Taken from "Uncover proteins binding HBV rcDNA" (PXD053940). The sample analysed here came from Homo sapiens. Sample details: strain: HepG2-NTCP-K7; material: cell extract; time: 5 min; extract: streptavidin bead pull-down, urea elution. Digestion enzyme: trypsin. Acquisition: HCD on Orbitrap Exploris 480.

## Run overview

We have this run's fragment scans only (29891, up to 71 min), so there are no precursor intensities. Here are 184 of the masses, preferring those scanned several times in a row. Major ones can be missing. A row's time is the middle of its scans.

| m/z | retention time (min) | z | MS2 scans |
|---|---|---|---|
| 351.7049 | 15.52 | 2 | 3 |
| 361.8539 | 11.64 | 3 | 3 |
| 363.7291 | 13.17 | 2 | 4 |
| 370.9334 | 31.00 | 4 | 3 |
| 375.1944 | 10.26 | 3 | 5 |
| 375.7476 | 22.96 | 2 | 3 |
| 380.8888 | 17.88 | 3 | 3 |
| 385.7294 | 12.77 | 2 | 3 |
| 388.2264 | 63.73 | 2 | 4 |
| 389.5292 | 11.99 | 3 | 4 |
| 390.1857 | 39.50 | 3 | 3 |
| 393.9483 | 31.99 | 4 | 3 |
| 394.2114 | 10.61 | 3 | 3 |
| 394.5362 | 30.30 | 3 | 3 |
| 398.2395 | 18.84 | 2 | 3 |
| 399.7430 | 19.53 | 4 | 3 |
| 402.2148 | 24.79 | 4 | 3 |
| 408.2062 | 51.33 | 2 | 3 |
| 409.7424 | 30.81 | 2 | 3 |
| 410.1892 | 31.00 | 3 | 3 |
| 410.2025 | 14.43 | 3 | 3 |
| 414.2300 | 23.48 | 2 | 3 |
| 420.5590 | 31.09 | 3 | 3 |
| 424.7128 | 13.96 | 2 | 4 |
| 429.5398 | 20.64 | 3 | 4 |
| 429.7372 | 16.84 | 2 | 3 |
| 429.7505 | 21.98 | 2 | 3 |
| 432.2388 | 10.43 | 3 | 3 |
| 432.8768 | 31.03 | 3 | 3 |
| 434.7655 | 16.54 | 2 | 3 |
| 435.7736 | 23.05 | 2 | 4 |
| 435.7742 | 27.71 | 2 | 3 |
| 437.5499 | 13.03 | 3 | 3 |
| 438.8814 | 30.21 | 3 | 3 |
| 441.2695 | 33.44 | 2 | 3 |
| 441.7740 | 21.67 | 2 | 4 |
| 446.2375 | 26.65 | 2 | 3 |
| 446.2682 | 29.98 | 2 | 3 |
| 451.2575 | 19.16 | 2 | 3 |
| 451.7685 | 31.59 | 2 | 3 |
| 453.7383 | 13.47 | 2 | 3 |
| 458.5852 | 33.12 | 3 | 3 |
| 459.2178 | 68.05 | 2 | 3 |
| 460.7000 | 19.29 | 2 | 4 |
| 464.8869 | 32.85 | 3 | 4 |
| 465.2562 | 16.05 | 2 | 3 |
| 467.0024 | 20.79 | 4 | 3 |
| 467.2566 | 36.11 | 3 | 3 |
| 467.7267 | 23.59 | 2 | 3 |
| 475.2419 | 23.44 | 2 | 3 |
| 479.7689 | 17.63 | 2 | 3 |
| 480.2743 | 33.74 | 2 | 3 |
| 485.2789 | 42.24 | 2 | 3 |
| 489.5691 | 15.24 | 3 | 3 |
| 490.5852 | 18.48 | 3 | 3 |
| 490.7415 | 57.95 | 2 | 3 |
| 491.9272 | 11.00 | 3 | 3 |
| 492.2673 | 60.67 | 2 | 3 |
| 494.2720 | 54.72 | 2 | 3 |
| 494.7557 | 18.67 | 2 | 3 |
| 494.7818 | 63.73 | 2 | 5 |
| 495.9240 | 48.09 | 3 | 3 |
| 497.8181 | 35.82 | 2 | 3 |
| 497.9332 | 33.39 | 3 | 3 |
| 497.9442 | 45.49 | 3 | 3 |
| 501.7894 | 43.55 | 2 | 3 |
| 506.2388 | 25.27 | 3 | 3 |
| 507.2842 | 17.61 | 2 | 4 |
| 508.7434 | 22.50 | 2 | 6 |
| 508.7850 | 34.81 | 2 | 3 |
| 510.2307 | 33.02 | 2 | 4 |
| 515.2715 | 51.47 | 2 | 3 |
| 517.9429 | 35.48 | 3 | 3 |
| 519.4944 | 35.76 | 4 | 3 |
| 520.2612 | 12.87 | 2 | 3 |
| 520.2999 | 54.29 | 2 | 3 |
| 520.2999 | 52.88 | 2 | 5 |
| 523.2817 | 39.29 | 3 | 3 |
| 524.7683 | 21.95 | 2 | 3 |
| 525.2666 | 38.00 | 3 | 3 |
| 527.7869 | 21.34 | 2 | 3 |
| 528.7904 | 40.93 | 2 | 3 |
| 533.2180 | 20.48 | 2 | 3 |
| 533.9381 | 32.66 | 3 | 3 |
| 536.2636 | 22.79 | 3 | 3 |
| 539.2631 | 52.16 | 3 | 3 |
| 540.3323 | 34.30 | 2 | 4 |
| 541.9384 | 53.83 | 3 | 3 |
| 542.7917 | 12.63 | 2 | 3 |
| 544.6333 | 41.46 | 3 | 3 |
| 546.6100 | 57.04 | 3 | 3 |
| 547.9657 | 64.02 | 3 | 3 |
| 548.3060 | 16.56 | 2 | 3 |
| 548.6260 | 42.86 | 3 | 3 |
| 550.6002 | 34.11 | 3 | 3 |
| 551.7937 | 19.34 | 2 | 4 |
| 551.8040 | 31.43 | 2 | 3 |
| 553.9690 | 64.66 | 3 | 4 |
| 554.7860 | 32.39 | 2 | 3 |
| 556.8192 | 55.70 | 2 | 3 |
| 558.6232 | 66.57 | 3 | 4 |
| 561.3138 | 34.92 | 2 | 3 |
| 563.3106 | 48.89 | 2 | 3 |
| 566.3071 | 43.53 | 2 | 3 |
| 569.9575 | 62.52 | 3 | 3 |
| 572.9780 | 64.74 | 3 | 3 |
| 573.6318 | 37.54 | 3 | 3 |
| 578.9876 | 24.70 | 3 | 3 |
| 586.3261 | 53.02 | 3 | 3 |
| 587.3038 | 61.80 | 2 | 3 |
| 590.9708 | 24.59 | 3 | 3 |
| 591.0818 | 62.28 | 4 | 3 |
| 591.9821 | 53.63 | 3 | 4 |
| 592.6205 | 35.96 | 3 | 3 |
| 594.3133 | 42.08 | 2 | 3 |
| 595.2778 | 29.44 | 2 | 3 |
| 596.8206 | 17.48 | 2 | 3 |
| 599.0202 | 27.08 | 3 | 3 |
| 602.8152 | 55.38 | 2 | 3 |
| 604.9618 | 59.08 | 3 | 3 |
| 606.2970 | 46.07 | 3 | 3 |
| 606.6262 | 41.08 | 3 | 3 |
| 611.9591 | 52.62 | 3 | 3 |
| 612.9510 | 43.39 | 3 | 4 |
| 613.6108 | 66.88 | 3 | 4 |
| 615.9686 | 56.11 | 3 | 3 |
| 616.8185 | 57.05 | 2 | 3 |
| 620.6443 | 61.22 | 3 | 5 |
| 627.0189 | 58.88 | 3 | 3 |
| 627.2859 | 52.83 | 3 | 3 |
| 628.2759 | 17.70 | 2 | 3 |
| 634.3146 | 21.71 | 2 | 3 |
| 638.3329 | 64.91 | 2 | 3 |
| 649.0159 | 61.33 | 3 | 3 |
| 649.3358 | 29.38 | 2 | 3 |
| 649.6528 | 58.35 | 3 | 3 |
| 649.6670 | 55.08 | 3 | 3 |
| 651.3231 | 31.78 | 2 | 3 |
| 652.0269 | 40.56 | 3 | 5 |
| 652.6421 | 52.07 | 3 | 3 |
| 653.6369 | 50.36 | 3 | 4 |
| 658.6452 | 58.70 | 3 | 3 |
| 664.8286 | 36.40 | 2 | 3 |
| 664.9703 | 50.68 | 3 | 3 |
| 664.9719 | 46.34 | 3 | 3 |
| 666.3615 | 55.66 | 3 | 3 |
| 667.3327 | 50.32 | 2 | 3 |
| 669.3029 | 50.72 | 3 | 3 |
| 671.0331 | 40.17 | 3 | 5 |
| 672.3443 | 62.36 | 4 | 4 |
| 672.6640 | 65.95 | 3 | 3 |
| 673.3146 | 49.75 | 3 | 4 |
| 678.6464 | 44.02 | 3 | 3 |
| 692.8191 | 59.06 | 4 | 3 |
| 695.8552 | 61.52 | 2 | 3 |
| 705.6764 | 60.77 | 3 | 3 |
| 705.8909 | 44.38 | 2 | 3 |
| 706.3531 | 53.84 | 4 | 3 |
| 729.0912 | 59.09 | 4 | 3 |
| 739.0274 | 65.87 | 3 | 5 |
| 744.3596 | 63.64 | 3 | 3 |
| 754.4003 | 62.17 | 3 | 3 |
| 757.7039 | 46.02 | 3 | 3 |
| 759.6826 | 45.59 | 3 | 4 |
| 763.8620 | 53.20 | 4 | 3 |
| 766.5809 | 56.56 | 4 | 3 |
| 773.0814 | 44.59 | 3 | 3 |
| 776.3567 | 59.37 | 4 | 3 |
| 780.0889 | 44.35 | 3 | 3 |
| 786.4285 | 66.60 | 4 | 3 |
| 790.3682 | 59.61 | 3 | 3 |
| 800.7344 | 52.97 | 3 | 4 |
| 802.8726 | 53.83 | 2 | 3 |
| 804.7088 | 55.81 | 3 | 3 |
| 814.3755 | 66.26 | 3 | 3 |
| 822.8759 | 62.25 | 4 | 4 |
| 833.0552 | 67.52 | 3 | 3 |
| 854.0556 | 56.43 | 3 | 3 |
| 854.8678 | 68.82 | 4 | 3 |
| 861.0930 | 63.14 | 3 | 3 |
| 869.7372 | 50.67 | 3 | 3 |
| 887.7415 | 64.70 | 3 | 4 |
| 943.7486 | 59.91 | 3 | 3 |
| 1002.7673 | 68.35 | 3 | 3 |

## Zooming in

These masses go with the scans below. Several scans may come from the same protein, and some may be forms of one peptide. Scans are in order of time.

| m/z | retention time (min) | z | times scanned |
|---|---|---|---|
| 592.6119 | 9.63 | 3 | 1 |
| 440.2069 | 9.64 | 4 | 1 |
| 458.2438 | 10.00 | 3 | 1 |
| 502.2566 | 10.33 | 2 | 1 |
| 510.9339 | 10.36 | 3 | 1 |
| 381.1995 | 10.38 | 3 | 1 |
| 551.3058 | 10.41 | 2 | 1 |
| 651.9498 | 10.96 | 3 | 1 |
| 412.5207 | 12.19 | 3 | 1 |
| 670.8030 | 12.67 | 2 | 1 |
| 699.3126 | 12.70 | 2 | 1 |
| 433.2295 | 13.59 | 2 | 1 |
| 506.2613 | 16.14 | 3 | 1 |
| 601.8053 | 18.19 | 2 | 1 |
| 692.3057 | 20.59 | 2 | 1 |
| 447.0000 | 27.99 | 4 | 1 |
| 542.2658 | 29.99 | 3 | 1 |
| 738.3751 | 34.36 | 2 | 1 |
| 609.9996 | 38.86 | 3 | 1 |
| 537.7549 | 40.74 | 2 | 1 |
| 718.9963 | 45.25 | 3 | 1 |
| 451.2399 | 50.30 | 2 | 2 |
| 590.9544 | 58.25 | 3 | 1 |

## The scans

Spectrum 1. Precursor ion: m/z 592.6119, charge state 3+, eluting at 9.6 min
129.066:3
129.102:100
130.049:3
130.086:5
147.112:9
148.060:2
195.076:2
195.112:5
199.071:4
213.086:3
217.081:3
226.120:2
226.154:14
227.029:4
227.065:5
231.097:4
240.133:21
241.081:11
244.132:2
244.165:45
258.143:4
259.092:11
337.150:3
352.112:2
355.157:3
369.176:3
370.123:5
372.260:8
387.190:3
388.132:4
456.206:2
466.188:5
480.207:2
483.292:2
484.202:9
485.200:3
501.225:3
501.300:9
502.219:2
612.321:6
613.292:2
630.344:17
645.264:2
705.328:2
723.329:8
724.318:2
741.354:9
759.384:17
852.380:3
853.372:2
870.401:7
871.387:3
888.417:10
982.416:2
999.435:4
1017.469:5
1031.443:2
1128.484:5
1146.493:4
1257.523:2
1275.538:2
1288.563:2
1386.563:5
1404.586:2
Peak identities: 147.112 y1 | 244.165 y2 | 372.260 y3 | 501.300 y4 | 630.344 y5 | 759.384 y6 | 888.417 y7 | 1017.469 y8 | 502.219 b4 | 1146.493 b9 | 1275.538 b10 | 1404.586 b11 | 129.102 y1-H2O | 130.086 y1-NH3 | 226.154 y2-H2O | 483.292 y4-H2O | 871.387 y7-NH3 | 227.065 b2-H2O | 355.157 b3-H2O | 484.202 b4-H2O | 613.292 b5-NH3 | 999.435 b8-H2O | 1128.484 b9-H2O | 1257.523 b10-H2O | 1386.563 b11-H2O | 217.081 a2 | 231.097 internal-EE-CO | 240.133 internal-KE-H2O | 241.081 internal-EE-H2O | 258.143 internal-KE | 259.092 internal-EE | 370.123 internal-EEE-H2O | 388.132 internal-EEE
Best match: EDKEKEEEEEEKPK (0.98)
Source protein: Caldesmon (CALD1, Q05682)

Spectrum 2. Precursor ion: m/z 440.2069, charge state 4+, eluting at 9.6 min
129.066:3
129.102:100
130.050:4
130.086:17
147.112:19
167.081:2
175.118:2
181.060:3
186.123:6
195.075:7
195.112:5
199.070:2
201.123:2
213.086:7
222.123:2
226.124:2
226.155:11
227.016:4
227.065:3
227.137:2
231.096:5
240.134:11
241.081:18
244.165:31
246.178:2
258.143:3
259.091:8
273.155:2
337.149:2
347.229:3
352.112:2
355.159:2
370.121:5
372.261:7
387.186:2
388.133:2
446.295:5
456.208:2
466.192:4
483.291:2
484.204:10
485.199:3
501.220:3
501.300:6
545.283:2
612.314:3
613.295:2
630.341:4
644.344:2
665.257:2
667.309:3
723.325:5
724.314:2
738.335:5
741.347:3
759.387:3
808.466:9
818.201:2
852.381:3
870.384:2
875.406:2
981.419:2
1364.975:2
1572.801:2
Relative to scan 1, this peptide measures about 18.02 Da lighter. Shared peaks include scan 1's y1, y2, y3, y4, y5 and y6. Shifted by that mass: that scan's b4 to 484.204.
Peak identities: 147.112 y1 | 244.165 y2 | 372.261 y3 | 501.300 y4 | 630.341 y5 | 759.387 y6 | 227.065 b2 | 355.159 b3 | 484.204 b4 | 741.347 b6 | 870.384 b7 | 129.102 y1-H2O | 130.086 y1-NH3 | 226.155 y2-H2O | 227.137 y2-NH3 | 483.291 y4-H2O | 337.149 b3-H2O | 466.192 b4-H2O | 723.325 b6-H2O | 724.314 b6-NH3 | 852.381 b7-H2O | 981.419 b8-H2O | 199.070 a2 | 456.208 a4 | 370.121 internal-EEE-H2O | 387.186 internal-EKE | 388.133 internal-EEE
Best match: ED[Dehydrated]KEKEEEEEEKPK (0.55); or E[Dehydrated]DKEKEEEEEEKPK (0.30)
Source protein: Caldesmon (CALD1, Q05682)

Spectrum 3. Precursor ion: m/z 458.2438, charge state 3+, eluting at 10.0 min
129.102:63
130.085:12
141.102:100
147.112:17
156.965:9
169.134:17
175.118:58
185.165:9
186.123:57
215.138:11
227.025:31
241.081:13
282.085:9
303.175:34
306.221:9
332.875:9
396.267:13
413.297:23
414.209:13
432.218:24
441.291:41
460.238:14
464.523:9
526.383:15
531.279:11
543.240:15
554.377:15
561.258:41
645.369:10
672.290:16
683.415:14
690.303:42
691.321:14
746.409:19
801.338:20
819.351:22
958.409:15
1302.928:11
Peak identities: 175.118 y1 | 303.175 y2 | 432.218 y3 | 561.258 y4 | 690.303 y5 | 819.351 y6 | 441.291 b3 | 554.377 b4 | 683.415 b5 | 414.209 y3-H2O | 672.290 y5-H2O | 801.338 y6-H2O | 413.297 a3 | 526.383 a4
Best match: [Carbamidomethyl]-RKVLEEEEQR (0.70)
Source protein: Caldesmon (CALD1, Q05682), if the peptide is right

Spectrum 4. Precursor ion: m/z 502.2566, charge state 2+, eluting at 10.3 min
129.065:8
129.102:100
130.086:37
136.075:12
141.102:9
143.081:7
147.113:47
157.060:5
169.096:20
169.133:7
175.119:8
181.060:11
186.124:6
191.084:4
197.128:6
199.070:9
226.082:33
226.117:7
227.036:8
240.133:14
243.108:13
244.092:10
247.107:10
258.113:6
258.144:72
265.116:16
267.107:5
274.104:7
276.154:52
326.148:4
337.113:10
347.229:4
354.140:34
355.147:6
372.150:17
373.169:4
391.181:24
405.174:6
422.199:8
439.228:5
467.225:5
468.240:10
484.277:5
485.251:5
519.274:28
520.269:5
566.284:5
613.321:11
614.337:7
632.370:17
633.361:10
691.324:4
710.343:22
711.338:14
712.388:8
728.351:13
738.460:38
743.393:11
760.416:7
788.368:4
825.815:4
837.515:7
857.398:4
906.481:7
Peak identities: 147.113 y1 | 276.154 y2 | 391.181 y3 | 519.274 y4 | 760.416 y6 | 244.092 b2 | 372.150 b3 | 613.321 b5 | 728.351 b6 | 857.398 b7 | 129.102 y1-H2O | 130.086 y1-NH3 | 258.144 y2-H2O | 373.169 y3-H2O | 743.393 y6-NH3 | 226.082 b2-H2O | 354.140 b3-H2O | 467.225 b4-H2O | 710.343 b6-H2O | 711.338 b6-NH3 | 243.108 internal-NQ
Best match: ENQIKDEK (0.99)
Source protein: a variant or close relative of Caldesmon (CALD1, Q05682)

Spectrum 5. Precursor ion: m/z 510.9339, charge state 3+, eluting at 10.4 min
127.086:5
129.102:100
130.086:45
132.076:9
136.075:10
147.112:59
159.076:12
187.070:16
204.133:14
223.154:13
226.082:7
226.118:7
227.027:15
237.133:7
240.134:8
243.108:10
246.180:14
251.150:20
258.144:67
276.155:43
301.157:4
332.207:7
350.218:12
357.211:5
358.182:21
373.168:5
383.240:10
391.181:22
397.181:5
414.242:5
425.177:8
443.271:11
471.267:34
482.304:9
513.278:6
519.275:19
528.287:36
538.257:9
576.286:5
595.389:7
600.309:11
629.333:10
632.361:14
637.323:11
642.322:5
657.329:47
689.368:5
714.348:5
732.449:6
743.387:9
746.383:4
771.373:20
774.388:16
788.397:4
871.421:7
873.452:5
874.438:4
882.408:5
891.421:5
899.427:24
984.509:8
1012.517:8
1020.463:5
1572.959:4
Relative to scan 4, the neutral mass is about 527.28 Da heavier. Shared peaks include scan 4's y1, y2, y3 and y4. Shifted by that mass: that scan's b2 to 771.373 (b7 here), b3 to 899.427 (b8 here).
Peak identities: 147.112 y1 | 276.155 y2 | 391.181 y3 | 519.275 y4 | 632.361 y5 | 358.182 b3 | 471.267 b4 | 528.287 b5 | 657.329 b6 | 771.373 b7 | 899.427 b8 | 1012.517 b9 | 129.102 y1-H2O | 130.086 y1-NH3 | 258.144 y2-H2O | 373.168 y3-H2O | 743.387 y6-NH3 | 882.408 b8-NH3 | 443.271 a4 | 629.333 a6 | 159.076 internal-GE-CO | 187.070 internal-GE | 243.108 internal-NQ | 357.211 internal-IKD
Best match: [Carbamidomethyl]-RGSIGENQIKDEK (0.60)
Source protein: a variant or close relative of Caldesmon (CALD1, Q05682), if the peptide is right

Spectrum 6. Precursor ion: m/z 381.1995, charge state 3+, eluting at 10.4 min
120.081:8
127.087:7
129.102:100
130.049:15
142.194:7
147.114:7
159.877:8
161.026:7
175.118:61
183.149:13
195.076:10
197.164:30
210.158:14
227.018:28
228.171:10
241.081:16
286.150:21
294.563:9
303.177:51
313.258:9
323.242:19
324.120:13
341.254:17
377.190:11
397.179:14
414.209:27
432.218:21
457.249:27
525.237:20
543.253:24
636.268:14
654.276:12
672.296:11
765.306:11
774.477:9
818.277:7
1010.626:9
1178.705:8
Peak identities: 175.118 y1 | 303.177 y2 | 432.218 y3 | 543.253 y4 | 672.296 y5 | 228.171 b2 | 341.254 b3 | 286.150 y2-NH3 | 414.209 y3-H2O | 525.237 y4-H2O | 654.276 y5-H2O | 210.158 b2-H2O | 323.242 b3-H2O | 313.258 a3 | 241.081 internal-EE[Dehydrated]
Best match: KVLEEE[Dehydrated]EQR (0.60); or KVLEEEE[Dehydrated]QR (0.25)
Source protein: Caldesmon (CALD1, Q05682)

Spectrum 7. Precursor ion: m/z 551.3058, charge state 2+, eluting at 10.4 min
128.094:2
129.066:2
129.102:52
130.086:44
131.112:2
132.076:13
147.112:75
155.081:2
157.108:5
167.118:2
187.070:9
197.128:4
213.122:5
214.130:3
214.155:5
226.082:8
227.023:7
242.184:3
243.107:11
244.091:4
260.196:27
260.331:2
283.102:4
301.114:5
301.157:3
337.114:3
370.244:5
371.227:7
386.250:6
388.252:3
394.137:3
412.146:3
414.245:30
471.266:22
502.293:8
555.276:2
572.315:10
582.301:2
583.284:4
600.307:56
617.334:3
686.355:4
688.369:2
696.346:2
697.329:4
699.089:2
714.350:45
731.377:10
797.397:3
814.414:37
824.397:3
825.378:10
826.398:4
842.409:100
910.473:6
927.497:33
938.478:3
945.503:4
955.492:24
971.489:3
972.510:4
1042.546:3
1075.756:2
Peak identities: 147.112 y1 | 260.196 y2 | 388.252 y3 | 502.293 y4 | 945.503 y9 | 214.130 b2 | 301.157 b3 | 414.245 b4 | 471.266 b5 | 600.307 b6 | 714.350 b7 | 842.409 b8 | 955.492 b9 | 129.102 y1-H2O | 130.086 y1-NH3 | 242.184 y2-H2O | 370.244 y3-H2O | 371.227 y3-NH3 | 582.301 b6-H2O | 583.284 b6-NH3 | 696.346 b7-H2O | 697.329 b7-NH3 | 824.397 b8-H2O | 825.378 b8-NH3 | 386.250 a4 | 572.315 a6 | 686.355 a7 | 814.414 a8 | 927.497 a9 | 187.070 internal-GE | 226.082 internal-EN-H2O | 243.107 internal-NQ | 244.091 internal-EN | 283.102 internal-GEN-H2O | 301.114 internal-GEN
Best match: RGSIGENQIK (0.99)
Source protein: a variant or close relative of Caldesmon (CALD1, Q05682)

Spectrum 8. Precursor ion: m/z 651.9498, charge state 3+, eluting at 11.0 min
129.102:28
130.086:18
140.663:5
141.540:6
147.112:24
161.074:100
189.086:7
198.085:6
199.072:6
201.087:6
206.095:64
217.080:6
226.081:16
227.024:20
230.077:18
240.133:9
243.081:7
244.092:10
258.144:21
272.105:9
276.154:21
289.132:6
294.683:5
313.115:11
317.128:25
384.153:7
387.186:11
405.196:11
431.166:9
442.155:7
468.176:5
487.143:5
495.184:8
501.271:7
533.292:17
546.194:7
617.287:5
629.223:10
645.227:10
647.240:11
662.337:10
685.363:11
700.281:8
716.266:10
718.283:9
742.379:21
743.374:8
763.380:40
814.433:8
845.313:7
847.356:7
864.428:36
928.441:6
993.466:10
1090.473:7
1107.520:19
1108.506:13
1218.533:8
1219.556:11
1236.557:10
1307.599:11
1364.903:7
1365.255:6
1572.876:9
Peak identities: 147.112 y1 | 276.154 y2 | 405.196 y3 | 533.292 y4 | 662.337 y5 | 763.380 y6 | 864.428 y7 | 993.466 y8 | 1107.520 y9 | 1236.557 y10 | 1307.599 y11 | 317.128 b2 | 431.166 b3 | 546.194 b4 | 647.240 b5 | 718.283 b6 | 129.102 y1-H2O | 130.086 y1-NH3 | 258.144 y2-H2O | 387.186 y3-H2O | 1090.473 y9-NH3 | 1218.533 y10-H2O | 629.223 b5-H2O | 700.281 b6-H2O | 161.074 a1 | 289.132 a2 | 189.086 internal-DT-CO | 199.072 internal-DT-H2O | 201.087 internal-AE | 217.080 internal-DT | 226.081 internal-EN-H2O | 230.077 internal-ND | 244.092 internal-EN
Best match: [Carbamidomethyl]-MQNDTAENETTEKEEK (0.70)
Source protein: Caldesmon (CALD1, Q05682), if the peptide is right

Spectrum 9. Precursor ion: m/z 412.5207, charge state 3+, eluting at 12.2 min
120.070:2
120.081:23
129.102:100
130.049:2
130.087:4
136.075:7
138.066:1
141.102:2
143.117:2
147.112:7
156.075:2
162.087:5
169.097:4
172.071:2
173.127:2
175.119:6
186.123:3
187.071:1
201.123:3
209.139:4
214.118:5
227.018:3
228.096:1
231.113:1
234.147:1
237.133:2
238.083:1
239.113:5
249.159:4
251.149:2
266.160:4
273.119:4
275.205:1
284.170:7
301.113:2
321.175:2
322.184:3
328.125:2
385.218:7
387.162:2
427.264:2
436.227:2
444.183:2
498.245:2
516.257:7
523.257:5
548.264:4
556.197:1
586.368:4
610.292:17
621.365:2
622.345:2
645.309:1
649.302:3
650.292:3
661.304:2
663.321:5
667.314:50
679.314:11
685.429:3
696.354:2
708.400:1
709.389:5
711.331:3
Peak identities: 147.112 y1 | 284.170 y2 | 385.218 y3 | 516.257 y4 | 663.321 y5 | 273.119 b2 | 387.162 b3 | 444.183 b4 | 129.102 y1-H2O | 130.087 y1-NH3 | 266.160 y2-H2O | 498.245 y4-H2O | 645.309 y5-H2O | 556.197 b5-NH3 | 120.081 imm. F
Best match: [Carbamidomethyl]-SQNGEFMTHK (0.75)
Source protein: Caldesmon (CALD1, Q05682), if the peptide is right

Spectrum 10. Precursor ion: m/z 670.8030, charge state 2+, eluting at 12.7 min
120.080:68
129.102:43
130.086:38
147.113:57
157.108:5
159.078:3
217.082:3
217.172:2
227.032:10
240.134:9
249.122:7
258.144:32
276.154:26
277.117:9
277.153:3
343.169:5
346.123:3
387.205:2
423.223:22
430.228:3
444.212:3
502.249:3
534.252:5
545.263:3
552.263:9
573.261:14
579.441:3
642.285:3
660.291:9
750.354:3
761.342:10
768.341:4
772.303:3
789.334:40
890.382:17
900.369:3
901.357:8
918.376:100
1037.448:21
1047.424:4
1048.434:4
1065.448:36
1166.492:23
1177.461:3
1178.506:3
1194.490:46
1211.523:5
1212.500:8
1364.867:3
Peak identities: 147.113 y1 | 276.154 y2 | 423.223 y3 | 552.263 y4 | 768.341 y6 | 343.169 b3 | 444.212 b4 | 573.261 b5 | 660.291 b6 | 789.334 b7 | 918.376 b8 | 1065.448 b9 | 1194.490 b10 | 129.102 y1-H2O | 130.086 y1-NH3 | 258.144 y2-H2O | 534.252 y4-H2O | 1166.492 y10-H2O | 642.285 b6-H2O | 772.303 b7-NH3 | 900.369 b8-H2O | 901.357 b8-NH3 | 1047.424 b9-H2O | 1177.461 b10-NH3 | 545.263 a5 | 761.342 a7 | 890.382 a8 | 1037.448 a9 | 217.082 internal-ES | 249.122 internal-EF-CO | 277.117 internal-EF | 346.123 internal-ESE | 120.080 imm. F | 1048.434 b9-H2O+i
Best match: RGETESEEFEK (0.99)
Source protein: Caldesmon (CALD1, Q05682)

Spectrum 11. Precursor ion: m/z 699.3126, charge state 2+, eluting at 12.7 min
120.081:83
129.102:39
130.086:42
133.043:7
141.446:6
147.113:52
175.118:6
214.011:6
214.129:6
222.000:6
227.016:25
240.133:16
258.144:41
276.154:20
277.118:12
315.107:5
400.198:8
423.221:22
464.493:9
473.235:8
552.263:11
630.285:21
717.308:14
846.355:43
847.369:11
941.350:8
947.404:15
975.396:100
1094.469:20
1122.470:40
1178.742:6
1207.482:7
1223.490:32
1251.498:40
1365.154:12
Compared with scan 10, this peptide measures about 57.02 Da heavier. The peaks in common include scan 10's y1, y2, y3 and y4. Shifted by that mass: that scan's b3 to 400.198, b5 to 630.285, b6 to 717.308, b7 to 846.355, b8 to 975.396.
Peak identities: 147.113 y1 | 276.154 y2 | 423.221 y3 | 552.263 y4 | 214.129 b1 | 400.198 b3 | 630.285 b5 | 717.308 b6 | 846.355 b7 | 975.396 b8 | 1122.470 b9 | 1251.498 b10 | 129.102 y1-H2O | 130.086 y1-NH3 | 258.144 y2-H2O | 947.404 a8 | 1094.469 a9 | 277.118 internal-EF | 120.081 imm. F
Best match: [Carbamidomethyl]-RGETESEEFEK (0.60)
Source protein: Caldesmon (CALD1, Q05682), if the peptide is right

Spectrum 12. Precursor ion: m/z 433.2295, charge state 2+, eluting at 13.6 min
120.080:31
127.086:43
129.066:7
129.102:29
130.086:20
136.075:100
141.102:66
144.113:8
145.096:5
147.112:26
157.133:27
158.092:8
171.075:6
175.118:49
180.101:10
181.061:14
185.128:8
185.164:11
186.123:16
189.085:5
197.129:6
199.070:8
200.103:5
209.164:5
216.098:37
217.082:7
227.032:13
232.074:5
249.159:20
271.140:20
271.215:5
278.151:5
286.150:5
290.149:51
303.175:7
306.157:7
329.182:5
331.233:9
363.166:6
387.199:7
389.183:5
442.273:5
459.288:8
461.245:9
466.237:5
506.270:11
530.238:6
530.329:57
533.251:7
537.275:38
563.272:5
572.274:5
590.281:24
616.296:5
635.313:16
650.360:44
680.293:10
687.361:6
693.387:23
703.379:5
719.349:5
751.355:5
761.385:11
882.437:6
Peak identities: 175.118 y1 | 303.175 y2 | 466.237 y3 | 537.275 y4 | 650.360 y5 | 216.098 b2 | 329.182 b3 | 563.272 b5 | 158.092 y1-NH3 | 286.150 y2-NH3 | 761.385 y6-NH3 | 199.070 b2-NH3 | 363.166 internal-AYQ | 136.075 imm. Y
Best match: SQIAYQR (0.98)
Source protein: a variant or close relative of Caldesmon (CALD1, Q05682)

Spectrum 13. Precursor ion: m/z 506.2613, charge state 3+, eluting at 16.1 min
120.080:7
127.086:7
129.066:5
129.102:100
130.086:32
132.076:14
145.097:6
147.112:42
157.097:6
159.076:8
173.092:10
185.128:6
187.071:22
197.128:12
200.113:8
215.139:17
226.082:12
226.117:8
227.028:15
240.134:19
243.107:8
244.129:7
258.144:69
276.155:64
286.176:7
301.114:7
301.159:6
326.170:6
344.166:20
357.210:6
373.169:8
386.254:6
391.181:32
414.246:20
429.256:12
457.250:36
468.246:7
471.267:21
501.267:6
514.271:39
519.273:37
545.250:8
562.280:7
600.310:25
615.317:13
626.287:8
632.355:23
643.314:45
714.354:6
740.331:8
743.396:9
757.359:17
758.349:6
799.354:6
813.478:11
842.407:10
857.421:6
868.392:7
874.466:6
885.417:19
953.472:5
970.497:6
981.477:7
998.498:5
Relative to scan 4, the neutral mass is about 513.26 Da heavier. Recurring here: scan 4's y1, y2, y3 and y4. Shifted by that mass: scan 4's b2 to 757.359 (b7 here), b3 to 885.417 (b8 here).
Peak identities: 147.112 y1 | 276.155 y2 | 391.181 y3 | 519.273 y4 | 632.355 y5 | 874.466 y7 | 200.113 b1 | 344.166 b3 | 457.250 b4 | 514.271 b5 | 643.314 b6 | 757.359 b7 | 885.417 b8 | 998.498 b9 | 129.102 y1-H2O | 130.086 y1-NH3 | 258.144 y2-H2O | 373.169 y3-H2O | 501.267 y4-H2O | 743.396 y6-NH3 | 626.287 b6-NH3 | 740.331 b7-NH3 | 868.392 b8-NH3 | 981.477 b9-NH3 | 429.256 a4 | 615.317 a6 | 857.421 a8 | 970.497 a9 | 159.076 internal-GE-CO | 187.071 internal-GE | 243.107 internal-NQ | 244.129 internal-KD | 301.114 internal-GEN | 357.210 internal-IKD
Best match: [Carbamyl]-RGSIGENQIKDEK (0.70)
Source protein: a variant or close relative of Caldesmon (CALD1, Q05682), if the peptide is right

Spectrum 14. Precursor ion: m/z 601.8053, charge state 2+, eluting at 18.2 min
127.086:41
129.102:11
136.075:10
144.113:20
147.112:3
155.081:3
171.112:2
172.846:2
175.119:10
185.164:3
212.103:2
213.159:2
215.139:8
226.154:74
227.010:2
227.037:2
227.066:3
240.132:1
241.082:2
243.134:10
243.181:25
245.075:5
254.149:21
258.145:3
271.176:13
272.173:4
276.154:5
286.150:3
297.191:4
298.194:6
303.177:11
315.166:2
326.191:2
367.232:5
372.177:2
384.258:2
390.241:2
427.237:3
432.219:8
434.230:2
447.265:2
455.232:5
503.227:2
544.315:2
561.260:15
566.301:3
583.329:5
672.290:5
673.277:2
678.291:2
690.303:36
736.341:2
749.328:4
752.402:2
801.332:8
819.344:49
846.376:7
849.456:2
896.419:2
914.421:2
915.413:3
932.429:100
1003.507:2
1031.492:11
Peak identities: 175.119 y1 | 303.177 y2 | 432.219 y3 | 561.260 y4 | 690.303 y5 | 819.344 y6 | 932.429 y7 | 1031.492 y8 | 271.176 b2 | 384.258 b3 | 286.150 y2-NH3 | 672.290 y5-H2O | 673.277 y5-NH3 | 801.332 y6-H2O | 914.421 y7-H2O | 254.149 b2-NH3 | 367.232 b3-NH3 | 144.113 a1 | 243.181 a2 | 185.164 internal-VL-CO | 213.159 internal-VL | 215.139 internal-LE-CO | 243.134 internal-LE | 372.177 internal-LEE
Best match: K[Carbamyl]VLEEEEQR (0.85)
Source protein: Caldesmon (CALD1, Q05682)

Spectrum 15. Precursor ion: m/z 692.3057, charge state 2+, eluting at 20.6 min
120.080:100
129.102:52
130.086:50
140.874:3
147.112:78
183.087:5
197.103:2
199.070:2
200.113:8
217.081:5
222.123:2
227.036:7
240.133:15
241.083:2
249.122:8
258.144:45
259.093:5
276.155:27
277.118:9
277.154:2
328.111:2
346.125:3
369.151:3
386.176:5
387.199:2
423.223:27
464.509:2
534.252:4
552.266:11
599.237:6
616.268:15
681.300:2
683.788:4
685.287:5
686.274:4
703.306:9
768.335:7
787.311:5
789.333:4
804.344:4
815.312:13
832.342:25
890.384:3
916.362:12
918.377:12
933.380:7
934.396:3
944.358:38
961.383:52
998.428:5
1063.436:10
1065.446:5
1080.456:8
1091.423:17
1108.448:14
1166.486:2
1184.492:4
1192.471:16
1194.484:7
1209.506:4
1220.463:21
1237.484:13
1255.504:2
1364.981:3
Compared with scan 10, this peptide measures about 43.01 Da heavier. Recurring here: that scan's y1, y2, y3, y4 and y6. Shifted by that mass: scan 10's b3 to 386.176, b5 to 616.268, b6 to 703.306, b7 to 832.342, b8 to 961.383.
Peak identities: 147.112 y1 | 276.155 y2 | 423.223 y3 | 552.266 y4 | 681.300 y5 | 768.335 y6 | 998.428 y8 | 1184.492 y10 | 200.113 b1 | 386.176 b3 | 616.268 b5 | 703.306 b6 | 832.342 b7 | 961.383 b8 | 1108.448 b9 | 1237.484 b10 | 129.102 y1-H2O | 130.086 y1-NH3 | 258.144 y2-H2O | 534.252 y4-H2O | 1166.486 y10-H2O | 369.151 b3-NH3 | 599.237 b5-NH3 | 685.287 b6-H2O | 686.274 b6-NH3 | 815.312 b7-NH3 | 944.358 b8-NH3 | 1091.423 b9-NH3 | 1220.463 b10-NH3 | 804.344 a7 | 1080.456 a9 | 1209.506 a10 | 683.788 precursor-NH3(2+) | 199.070 internal-ES-H2O | 217.081 internal-ES | 241.083 internal-EE-H2O | 249.122 internal-EF-CO | 259.093 internal-EE | 277.118 internal-EF | 328.111 internal-ESE-H2O | 346.125 internal-ESE | 120.080 imm. F
Best match: [Carbamyl]-RGETESEEFEK (0.90)
Source protein: Caldesmon (CALD1, Q05682)

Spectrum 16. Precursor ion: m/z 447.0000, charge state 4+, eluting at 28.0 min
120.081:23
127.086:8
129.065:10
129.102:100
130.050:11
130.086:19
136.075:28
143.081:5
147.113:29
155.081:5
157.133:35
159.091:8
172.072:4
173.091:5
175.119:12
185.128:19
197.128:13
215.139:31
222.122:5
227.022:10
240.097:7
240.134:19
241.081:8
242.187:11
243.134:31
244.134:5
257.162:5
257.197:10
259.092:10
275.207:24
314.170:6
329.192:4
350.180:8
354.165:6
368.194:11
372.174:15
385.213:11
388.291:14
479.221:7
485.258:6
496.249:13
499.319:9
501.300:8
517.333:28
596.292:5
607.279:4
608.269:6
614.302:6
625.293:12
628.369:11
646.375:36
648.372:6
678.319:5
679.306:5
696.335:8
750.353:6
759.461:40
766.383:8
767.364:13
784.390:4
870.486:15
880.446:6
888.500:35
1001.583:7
Peak identities: 147.113 y1 | 275.207 y2 | 388.291 y3 | 517.333 y4 | 646.375 y5 | 759.461 y6 | 888.500 y7 | 1001.583 y8 | 501.300 y8(2+) | 257.162 b2 | 784.390 b7 | 129.102 y1-H2O | 130.086 y1-NH3 | 257.197 y2-H2O | 499.319 y4-H2O | 628.369 y5-H2O | 870.486 y7-H2O | 240.134 b2-NH3 | 120.081 b2-H2O(2+) | 368.194 b3-NH3 | 496.249 b4-NH3 | 625.293 b5-NH3 | 696.335 b6-NH3 | 766.383 b7-H2O | 767.364 b7-NH3 | 880.446 b8-NH3 | 143.081 internal-AA | 157.133 internal-AL-CO | 185.128 internal-AL | 215.139 internal-LE-CO | 241.081 internal-EE-H2O | 242.187 internal-LK | 243.134 internal-LE | 259.092 internal-EE | 314.170 internal-ALE | 354.165 internal-ELE-H2O | 372.174 internal-ELE | 485.258 internal-LELE
Best match: QKQQEAALELEELKK (0.99)
Source protein: Caldesmon (CALD1, Q05682)

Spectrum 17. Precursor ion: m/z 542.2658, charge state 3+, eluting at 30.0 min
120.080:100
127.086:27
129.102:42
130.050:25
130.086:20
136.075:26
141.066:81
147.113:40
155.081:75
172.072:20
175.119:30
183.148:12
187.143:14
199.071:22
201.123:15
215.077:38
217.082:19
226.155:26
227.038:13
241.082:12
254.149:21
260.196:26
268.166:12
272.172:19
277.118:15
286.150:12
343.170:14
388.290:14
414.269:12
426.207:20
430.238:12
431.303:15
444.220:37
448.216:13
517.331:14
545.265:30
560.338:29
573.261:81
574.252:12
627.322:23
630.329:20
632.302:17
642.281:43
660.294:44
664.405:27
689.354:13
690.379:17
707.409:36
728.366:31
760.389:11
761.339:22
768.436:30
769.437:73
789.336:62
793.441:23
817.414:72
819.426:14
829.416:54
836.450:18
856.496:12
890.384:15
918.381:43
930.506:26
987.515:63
Compared with scan 10, the neutral mass is about 284.18 Da heavier. Shared peaks include scan 10's b3, b4, b5, b6, b7, b8 and y1. Moved by the same mass: scan 10's y2 to 560.338 (y4 here), y3 to 707.409 (y5 here), y4 to 836.450 (y6 here).
Peak identities: 147.113 y1 | 260.196 y2 | 560.338 y4 | 707.409 y5 | 836.450 y6 | 343.170 b3 | 444.220 b4 | 573.261 b5 | 660.294 b6 | 789.336 b7 | 918.381 b8 | 129.102 y1-H2O | 130.086 y1-NH3 | 414.269 y3-NH3 | 690.379 y5-NH3 | 819.426 y6-NH3 | 426.207 b4-H2O | 642.281 b6-H2O | 545.265 a5 | 632.302 a6 | 761.339 a7 | 890.384 a8 | 448.216 internal-FEK[Carbamyl] | 120.080 imm. F
Best match: RGETESEEFEK[Carbamyl]LK (0.90)
Source protein: Caldesmon (CALD1, Q05682)

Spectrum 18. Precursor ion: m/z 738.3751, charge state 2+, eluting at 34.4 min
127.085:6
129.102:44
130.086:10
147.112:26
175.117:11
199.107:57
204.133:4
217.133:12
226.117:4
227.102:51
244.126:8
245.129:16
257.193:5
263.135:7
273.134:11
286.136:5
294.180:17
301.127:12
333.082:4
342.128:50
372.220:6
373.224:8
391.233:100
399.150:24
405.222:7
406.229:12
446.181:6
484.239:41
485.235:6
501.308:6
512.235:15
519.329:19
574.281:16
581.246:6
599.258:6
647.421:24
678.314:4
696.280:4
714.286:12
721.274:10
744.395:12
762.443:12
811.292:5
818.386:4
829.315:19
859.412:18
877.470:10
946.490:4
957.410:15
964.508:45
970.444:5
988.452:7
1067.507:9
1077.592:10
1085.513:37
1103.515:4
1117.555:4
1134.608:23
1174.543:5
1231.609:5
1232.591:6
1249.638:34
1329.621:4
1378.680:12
Peak identities: 147.112 y1 | 294.180 y2 | 391.233 y3 | 519.329 y4 | 647.421 y5 | 762.443 y6 | 877.470 y7 | 964.508 y8 | 1077.592 y9 | 1134.608 y10 | 1249.638 y11 | 1378.680 y12 | 227.102 b2 | 342.128 b3 | 399.150 b4 | 512.235 b5 | 599.258 b6 | 714.286 b7 | 829.315 b8 | 957.410 b9 | 1085.513 b10 | 1329.621 b12 | 129.102 y1-H2O | 130.086 y1-NH3 | 373.224 y3-H2O | 946.490 y8-H2O | 1231.609 y11-H2O | 581.246 b6-H2O | 696.280 b7-H2O | 1067.507 b10-H2O | 199.107 a2 | 484.239 a5 | 217.133 internal-PF-CO | 244.126 internal-DK | 245.129 internal-PF | 286.136 internal-DGL | 372.220 internal-DKK
Best match: PEDGLSDDKKPFK (0.99)
Source protein: Caldesmon (CALD1, Q05682)

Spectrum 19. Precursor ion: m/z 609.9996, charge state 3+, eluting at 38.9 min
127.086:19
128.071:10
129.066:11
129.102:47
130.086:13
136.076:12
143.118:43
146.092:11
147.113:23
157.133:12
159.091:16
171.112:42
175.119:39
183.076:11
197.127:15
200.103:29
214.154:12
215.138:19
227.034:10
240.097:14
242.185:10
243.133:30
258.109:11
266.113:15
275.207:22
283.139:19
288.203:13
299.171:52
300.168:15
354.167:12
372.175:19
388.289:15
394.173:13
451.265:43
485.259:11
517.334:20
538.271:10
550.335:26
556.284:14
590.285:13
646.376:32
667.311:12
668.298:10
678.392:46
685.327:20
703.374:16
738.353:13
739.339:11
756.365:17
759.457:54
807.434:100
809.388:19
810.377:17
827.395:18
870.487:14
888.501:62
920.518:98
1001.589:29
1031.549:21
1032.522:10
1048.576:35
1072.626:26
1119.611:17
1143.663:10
Compared with scan 16, this peptide measures about 43.01 Da heavier. Recurring here: that scan's y1, y2, y3, y4, y5, y6, y7 and y8. Shifted by that mass: that scan's b2 to 300.168, b7 to 827.395.
Peak identities: 147.113 y1 | 275.207 y2 | 388.289 y3 | 517.334 y4 | 646.376 y5 | 759.457 y6 | 888.501 y7 | 1001.589 y8 | 1072.626 y9 | 1143.663 y10 | 300.168 b2 | 556.284 b4 | 685.327 b5 | 756.365 b6 | 827.395 b7 | 129.102 y1-H2O | 130.086 y1-NH3 | 870.487 y7-H2O | 283.139 b2-NH3 | 538.271 b4-H2O | 667.311 b5-H2O | 668.298 b5-NH3 | 738.353 b6-H2O | 739.339 b6-NH3 | 809.388 b7-H2O | 810.377 b7-NH3 | 354.167 internal-ELE-H2O | 372.175 internal-ELE | 485.259 internal-LELE
Best match: [Carbamyl]-QKQQEAALELEELKK (0.85)
Source protein: Caldesmon (CALD1, Q05682)

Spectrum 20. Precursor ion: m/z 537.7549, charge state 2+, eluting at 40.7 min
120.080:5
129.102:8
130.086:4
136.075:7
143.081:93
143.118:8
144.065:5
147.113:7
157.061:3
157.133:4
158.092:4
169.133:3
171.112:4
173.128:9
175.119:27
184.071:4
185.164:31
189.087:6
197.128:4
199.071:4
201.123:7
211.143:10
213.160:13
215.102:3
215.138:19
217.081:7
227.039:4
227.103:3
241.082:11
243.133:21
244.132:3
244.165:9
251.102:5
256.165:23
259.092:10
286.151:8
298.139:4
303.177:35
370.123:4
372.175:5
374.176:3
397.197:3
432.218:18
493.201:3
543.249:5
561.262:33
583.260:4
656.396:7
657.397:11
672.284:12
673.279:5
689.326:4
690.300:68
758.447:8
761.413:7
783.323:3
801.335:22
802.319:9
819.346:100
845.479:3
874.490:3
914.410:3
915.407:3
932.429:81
Against scan 14, the neutral mass is about 128.10 Da lighter. Recurring here: that scan's y1, y2, y3, y4, y5, y6 and y7. Moved by the same mass: that scan's b3 to 256.165 (b2 here).
Peak identities: 175.119 y1 | 303.177 y2 | 432.218 y3 | 561.262 y4 | 690.300 y5 | 819.346 y6 | 932.429 y7 | 143.081 b1 | 256.165 b2 | 158.092 y1-NH3 | 286.151 y2-NH3 | 543.249 y4-H2O | 673.279 y5-NH3 | 801.335 y6-H2O | 802.319 y6-NH3 | 915.407 y7-NH3 | 215.138 internal-LE-CO | 241.082 internal-EE-H2O | 243.133 internal-LE | 259.092 internal-EE | 372.175 internal-LEE
Best match: [Carbamyl]-VLEEEEQR (0.85)
Source protein: Caldesmon (CALD1, Q05682)

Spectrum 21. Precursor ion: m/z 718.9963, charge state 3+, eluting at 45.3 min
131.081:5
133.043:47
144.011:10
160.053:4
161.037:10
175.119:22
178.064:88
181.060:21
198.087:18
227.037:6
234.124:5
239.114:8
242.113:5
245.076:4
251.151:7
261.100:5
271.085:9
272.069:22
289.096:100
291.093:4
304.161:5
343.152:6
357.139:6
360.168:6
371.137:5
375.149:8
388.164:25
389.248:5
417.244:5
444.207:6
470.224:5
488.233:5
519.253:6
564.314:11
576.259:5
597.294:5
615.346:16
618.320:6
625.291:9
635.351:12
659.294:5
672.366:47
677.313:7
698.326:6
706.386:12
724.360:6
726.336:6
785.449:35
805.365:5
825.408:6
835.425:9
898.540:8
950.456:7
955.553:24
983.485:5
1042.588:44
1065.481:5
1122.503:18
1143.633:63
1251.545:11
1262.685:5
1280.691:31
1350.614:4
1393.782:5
Peak identities: 175.119 y1 | 304.161 y2 | 417.244 y3 | 564.314 y4 | 635.351 y5 | 706.386 y6 | 835.425 y7 | 950.456 y8 | 1065.481 y9 | 1122.503 y10 | 1251.545 y11 | 1350.614 y12 | 576.259 b5 | 677.313 b6 | 805.365 b7 | 618.320 y5-NH3 | 242.113 b2-H2O | 444.207 b4-H2O | 659.294 b6-H2O | 131.081 a1
Best match: [Carbamidomethyl]-TTTTNTQVEGDDEAAFLER (0.70)
Source protein: Caldesmon (CALD1, Q05682), if the peptide is right

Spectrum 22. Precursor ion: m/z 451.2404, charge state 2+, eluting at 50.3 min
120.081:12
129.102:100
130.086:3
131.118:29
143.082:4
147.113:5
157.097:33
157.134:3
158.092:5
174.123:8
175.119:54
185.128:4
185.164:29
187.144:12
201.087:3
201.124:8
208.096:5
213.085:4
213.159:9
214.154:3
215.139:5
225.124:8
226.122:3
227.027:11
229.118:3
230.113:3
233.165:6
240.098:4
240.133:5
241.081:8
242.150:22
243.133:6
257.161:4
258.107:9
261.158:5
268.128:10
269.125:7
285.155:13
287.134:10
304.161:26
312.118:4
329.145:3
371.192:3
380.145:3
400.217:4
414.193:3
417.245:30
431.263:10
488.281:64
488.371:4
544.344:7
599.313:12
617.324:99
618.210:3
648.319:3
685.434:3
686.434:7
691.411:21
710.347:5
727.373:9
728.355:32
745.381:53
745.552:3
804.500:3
Peak identities: 175.119 y1 | 304.161 y2 | 417.245 y3 | 488.281 y4 | 617.324 y5 | 745.381 y6 | 157.097 b1 | 285.155 b2 | 414.193 b3 | 158.092 y1-NH3 | 287.134 y2-NH3 | 400.217 y3-NH3 | 599.313 y5-H2O | 728.355 y6-NH3 | 268.128 b2-NH3 | 129.102 a1 | 257.161 a2 | 157.134 internal-AL-CO | 185.128 internal-AL | 201.087 internal-EA | 215.139 internal-LE-CO | 225.124 internal-LE-H2O | 230.113 internal-QE-CO | 240.098 internal-QE-H2O | 243.133 internal-LE | 258.107 internal-QE | 329.145 internal-QEA
Best match: [Carbamyl]-LQEALER (0.90)
Source protein: Caldesmon (CALD1, Q05682) (or a close relative)

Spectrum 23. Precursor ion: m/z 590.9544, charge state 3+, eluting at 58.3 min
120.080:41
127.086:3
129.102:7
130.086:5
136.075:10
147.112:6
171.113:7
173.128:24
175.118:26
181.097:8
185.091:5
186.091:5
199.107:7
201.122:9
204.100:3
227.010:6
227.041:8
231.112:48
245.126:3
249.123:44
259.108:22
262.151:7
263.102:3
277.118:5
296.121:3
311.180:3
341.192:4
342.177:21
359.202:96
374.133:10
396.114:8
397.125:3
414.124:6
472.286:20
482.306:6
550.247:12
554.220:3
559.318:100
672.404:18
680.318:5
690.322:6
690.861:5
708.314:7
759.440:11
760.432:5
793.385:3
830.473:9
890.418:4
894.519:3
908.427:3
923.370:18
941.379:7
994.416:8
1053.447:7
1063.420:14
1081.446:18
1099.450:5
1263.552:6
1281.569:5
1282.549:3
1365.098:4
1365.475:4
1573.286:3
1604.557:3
Peak identities: 175.118 y1 | 262.151 y2 | 359.202 y3 | 472.286 y4 | 559.318 y5 | 672.404 y6 | 759.440 y7 | 830.473 y8 | 277.118 b2 | 414.124 b3 | 941.379 b8 | 1099.450 b10 | 245.126 y2-NH3 | 341.192 y3-H2O | 342.177 y3-NH3 | 259.108 b2-H2O | 396.114 b3-H2O | 923.370 b8-H2O | 994.416 b9-H2O | 1081.446 b10-H2O | 1281.569 b12-H2O | 249.123 a2 | 171.113 internal-PT-CO | 173.128 internal-SL-CO | 181.097 internal-PT-H2O | 185.091 internal-PS | 199.107 internal-PT | 201.122 internal-SL | 120.080 imm. F
Best match: EFDPTITDASLSLPSR, carrying a sodium ion in place of a proton (+21.982 Da) at an undetermined site (0.90)
Source protein: Caldesmon (CALD1, Q05682)

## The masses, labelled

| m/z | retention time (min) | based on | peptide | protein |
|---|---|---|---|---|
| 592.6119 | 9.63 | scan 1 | EDKEKEEEEEEKPK | CALD1 |
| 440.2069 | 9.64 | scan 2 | ED[Dehydrated]KEKEEEEEEKPK (site uncertain) | CALD1 |
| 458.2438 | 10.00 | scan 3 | [Carbamidomethyl]-RKVLEEEEQR (uncertain) | CALD1, if the peptide is right |
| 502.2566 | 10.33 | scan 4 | ENQIKDEK | a variant or close relative of CALD1 |
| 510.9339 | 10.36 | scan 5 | [Carbamidomethyl]-RGSIGENQIKDEK (uncertain) | a variant or close relative of CALD1, if the peptide is right |
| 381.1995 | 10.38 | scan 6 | KVLEEE[Dehydrated]EQR (site uncertain) | CALD1 |
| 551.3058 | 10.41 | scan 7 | RGSIGENQIK | a variant or close relative of CALD1 |
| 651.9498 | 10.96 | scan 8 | [Carbamidomethyl]-MQNDTAENETTEKEEK (uncertain) | CALD1, if the peptide is right |
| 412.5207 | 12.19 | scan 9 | [Carbamidomethyl]-SQNGEFMTHK (uncertain) | CALD1, if the peptide is right |
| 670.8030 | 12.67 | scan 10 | RGETESEEFEK | CALD1 |
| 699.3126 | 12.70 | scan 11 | [Carbamidomethyl]-RGETESEEFEK (uncertain) | CALD1, if the peptide is right |
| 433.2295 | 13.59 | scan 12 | SQIAYQR | a variant or close relative of CALD1 |
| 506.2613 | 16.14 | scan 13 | [Carbamyl]-RGSIGENQIKDEK (uncertain) | a variant or close relative of CALD1, if the peptide is right |
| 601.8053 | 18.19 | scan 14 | K[Carbamyl]VLEEEEQR | CALD1 |
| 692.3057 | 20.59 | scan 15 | [Carbamyl]-RGETESEEFEK | CALD1 |
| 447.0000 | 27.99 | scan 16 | QKQQEAALELEELKK | CALD1 |
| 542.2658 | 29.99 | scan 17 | RGETESEEFEK[Carbamyl]LK | CALD1 |
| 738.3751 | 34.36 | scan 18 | PEDGLSDDKKPFK | CALD1 |
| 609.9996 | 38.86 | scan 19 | [Carbamyl]-QKQQEAALELEELKK | CALD1 |
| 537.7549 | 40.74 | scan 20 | [Carbamyl]-VLEEEEQR | CALD1 |
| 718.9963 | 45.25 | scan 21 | [Carbamidomethyl]-TTTTNTQVEGDDEAAFLER (uncertain) | CALD1, if the peptide is right |
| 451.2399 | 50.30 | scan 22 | [Carbamyl]-LQEALER | CALD1 (or a close relative) |
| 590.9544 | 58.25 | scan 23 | EFDPTITDASLSLPSR, carrying a sodium ion in place of a proton (+21.982 Da) at an undetermined site | CALD1 |

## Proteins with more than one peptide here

- Scans 1, 2, 4, 6, 7, 10, 12, 14, 15, 16, 17, 18, 19, 20, 22 and 23: 12 peptides of Caldesmon (CALD1, Q05682) or of its close relatives. Scans 3, 5, 8, 9, 11, 13 and 21 may belong here too.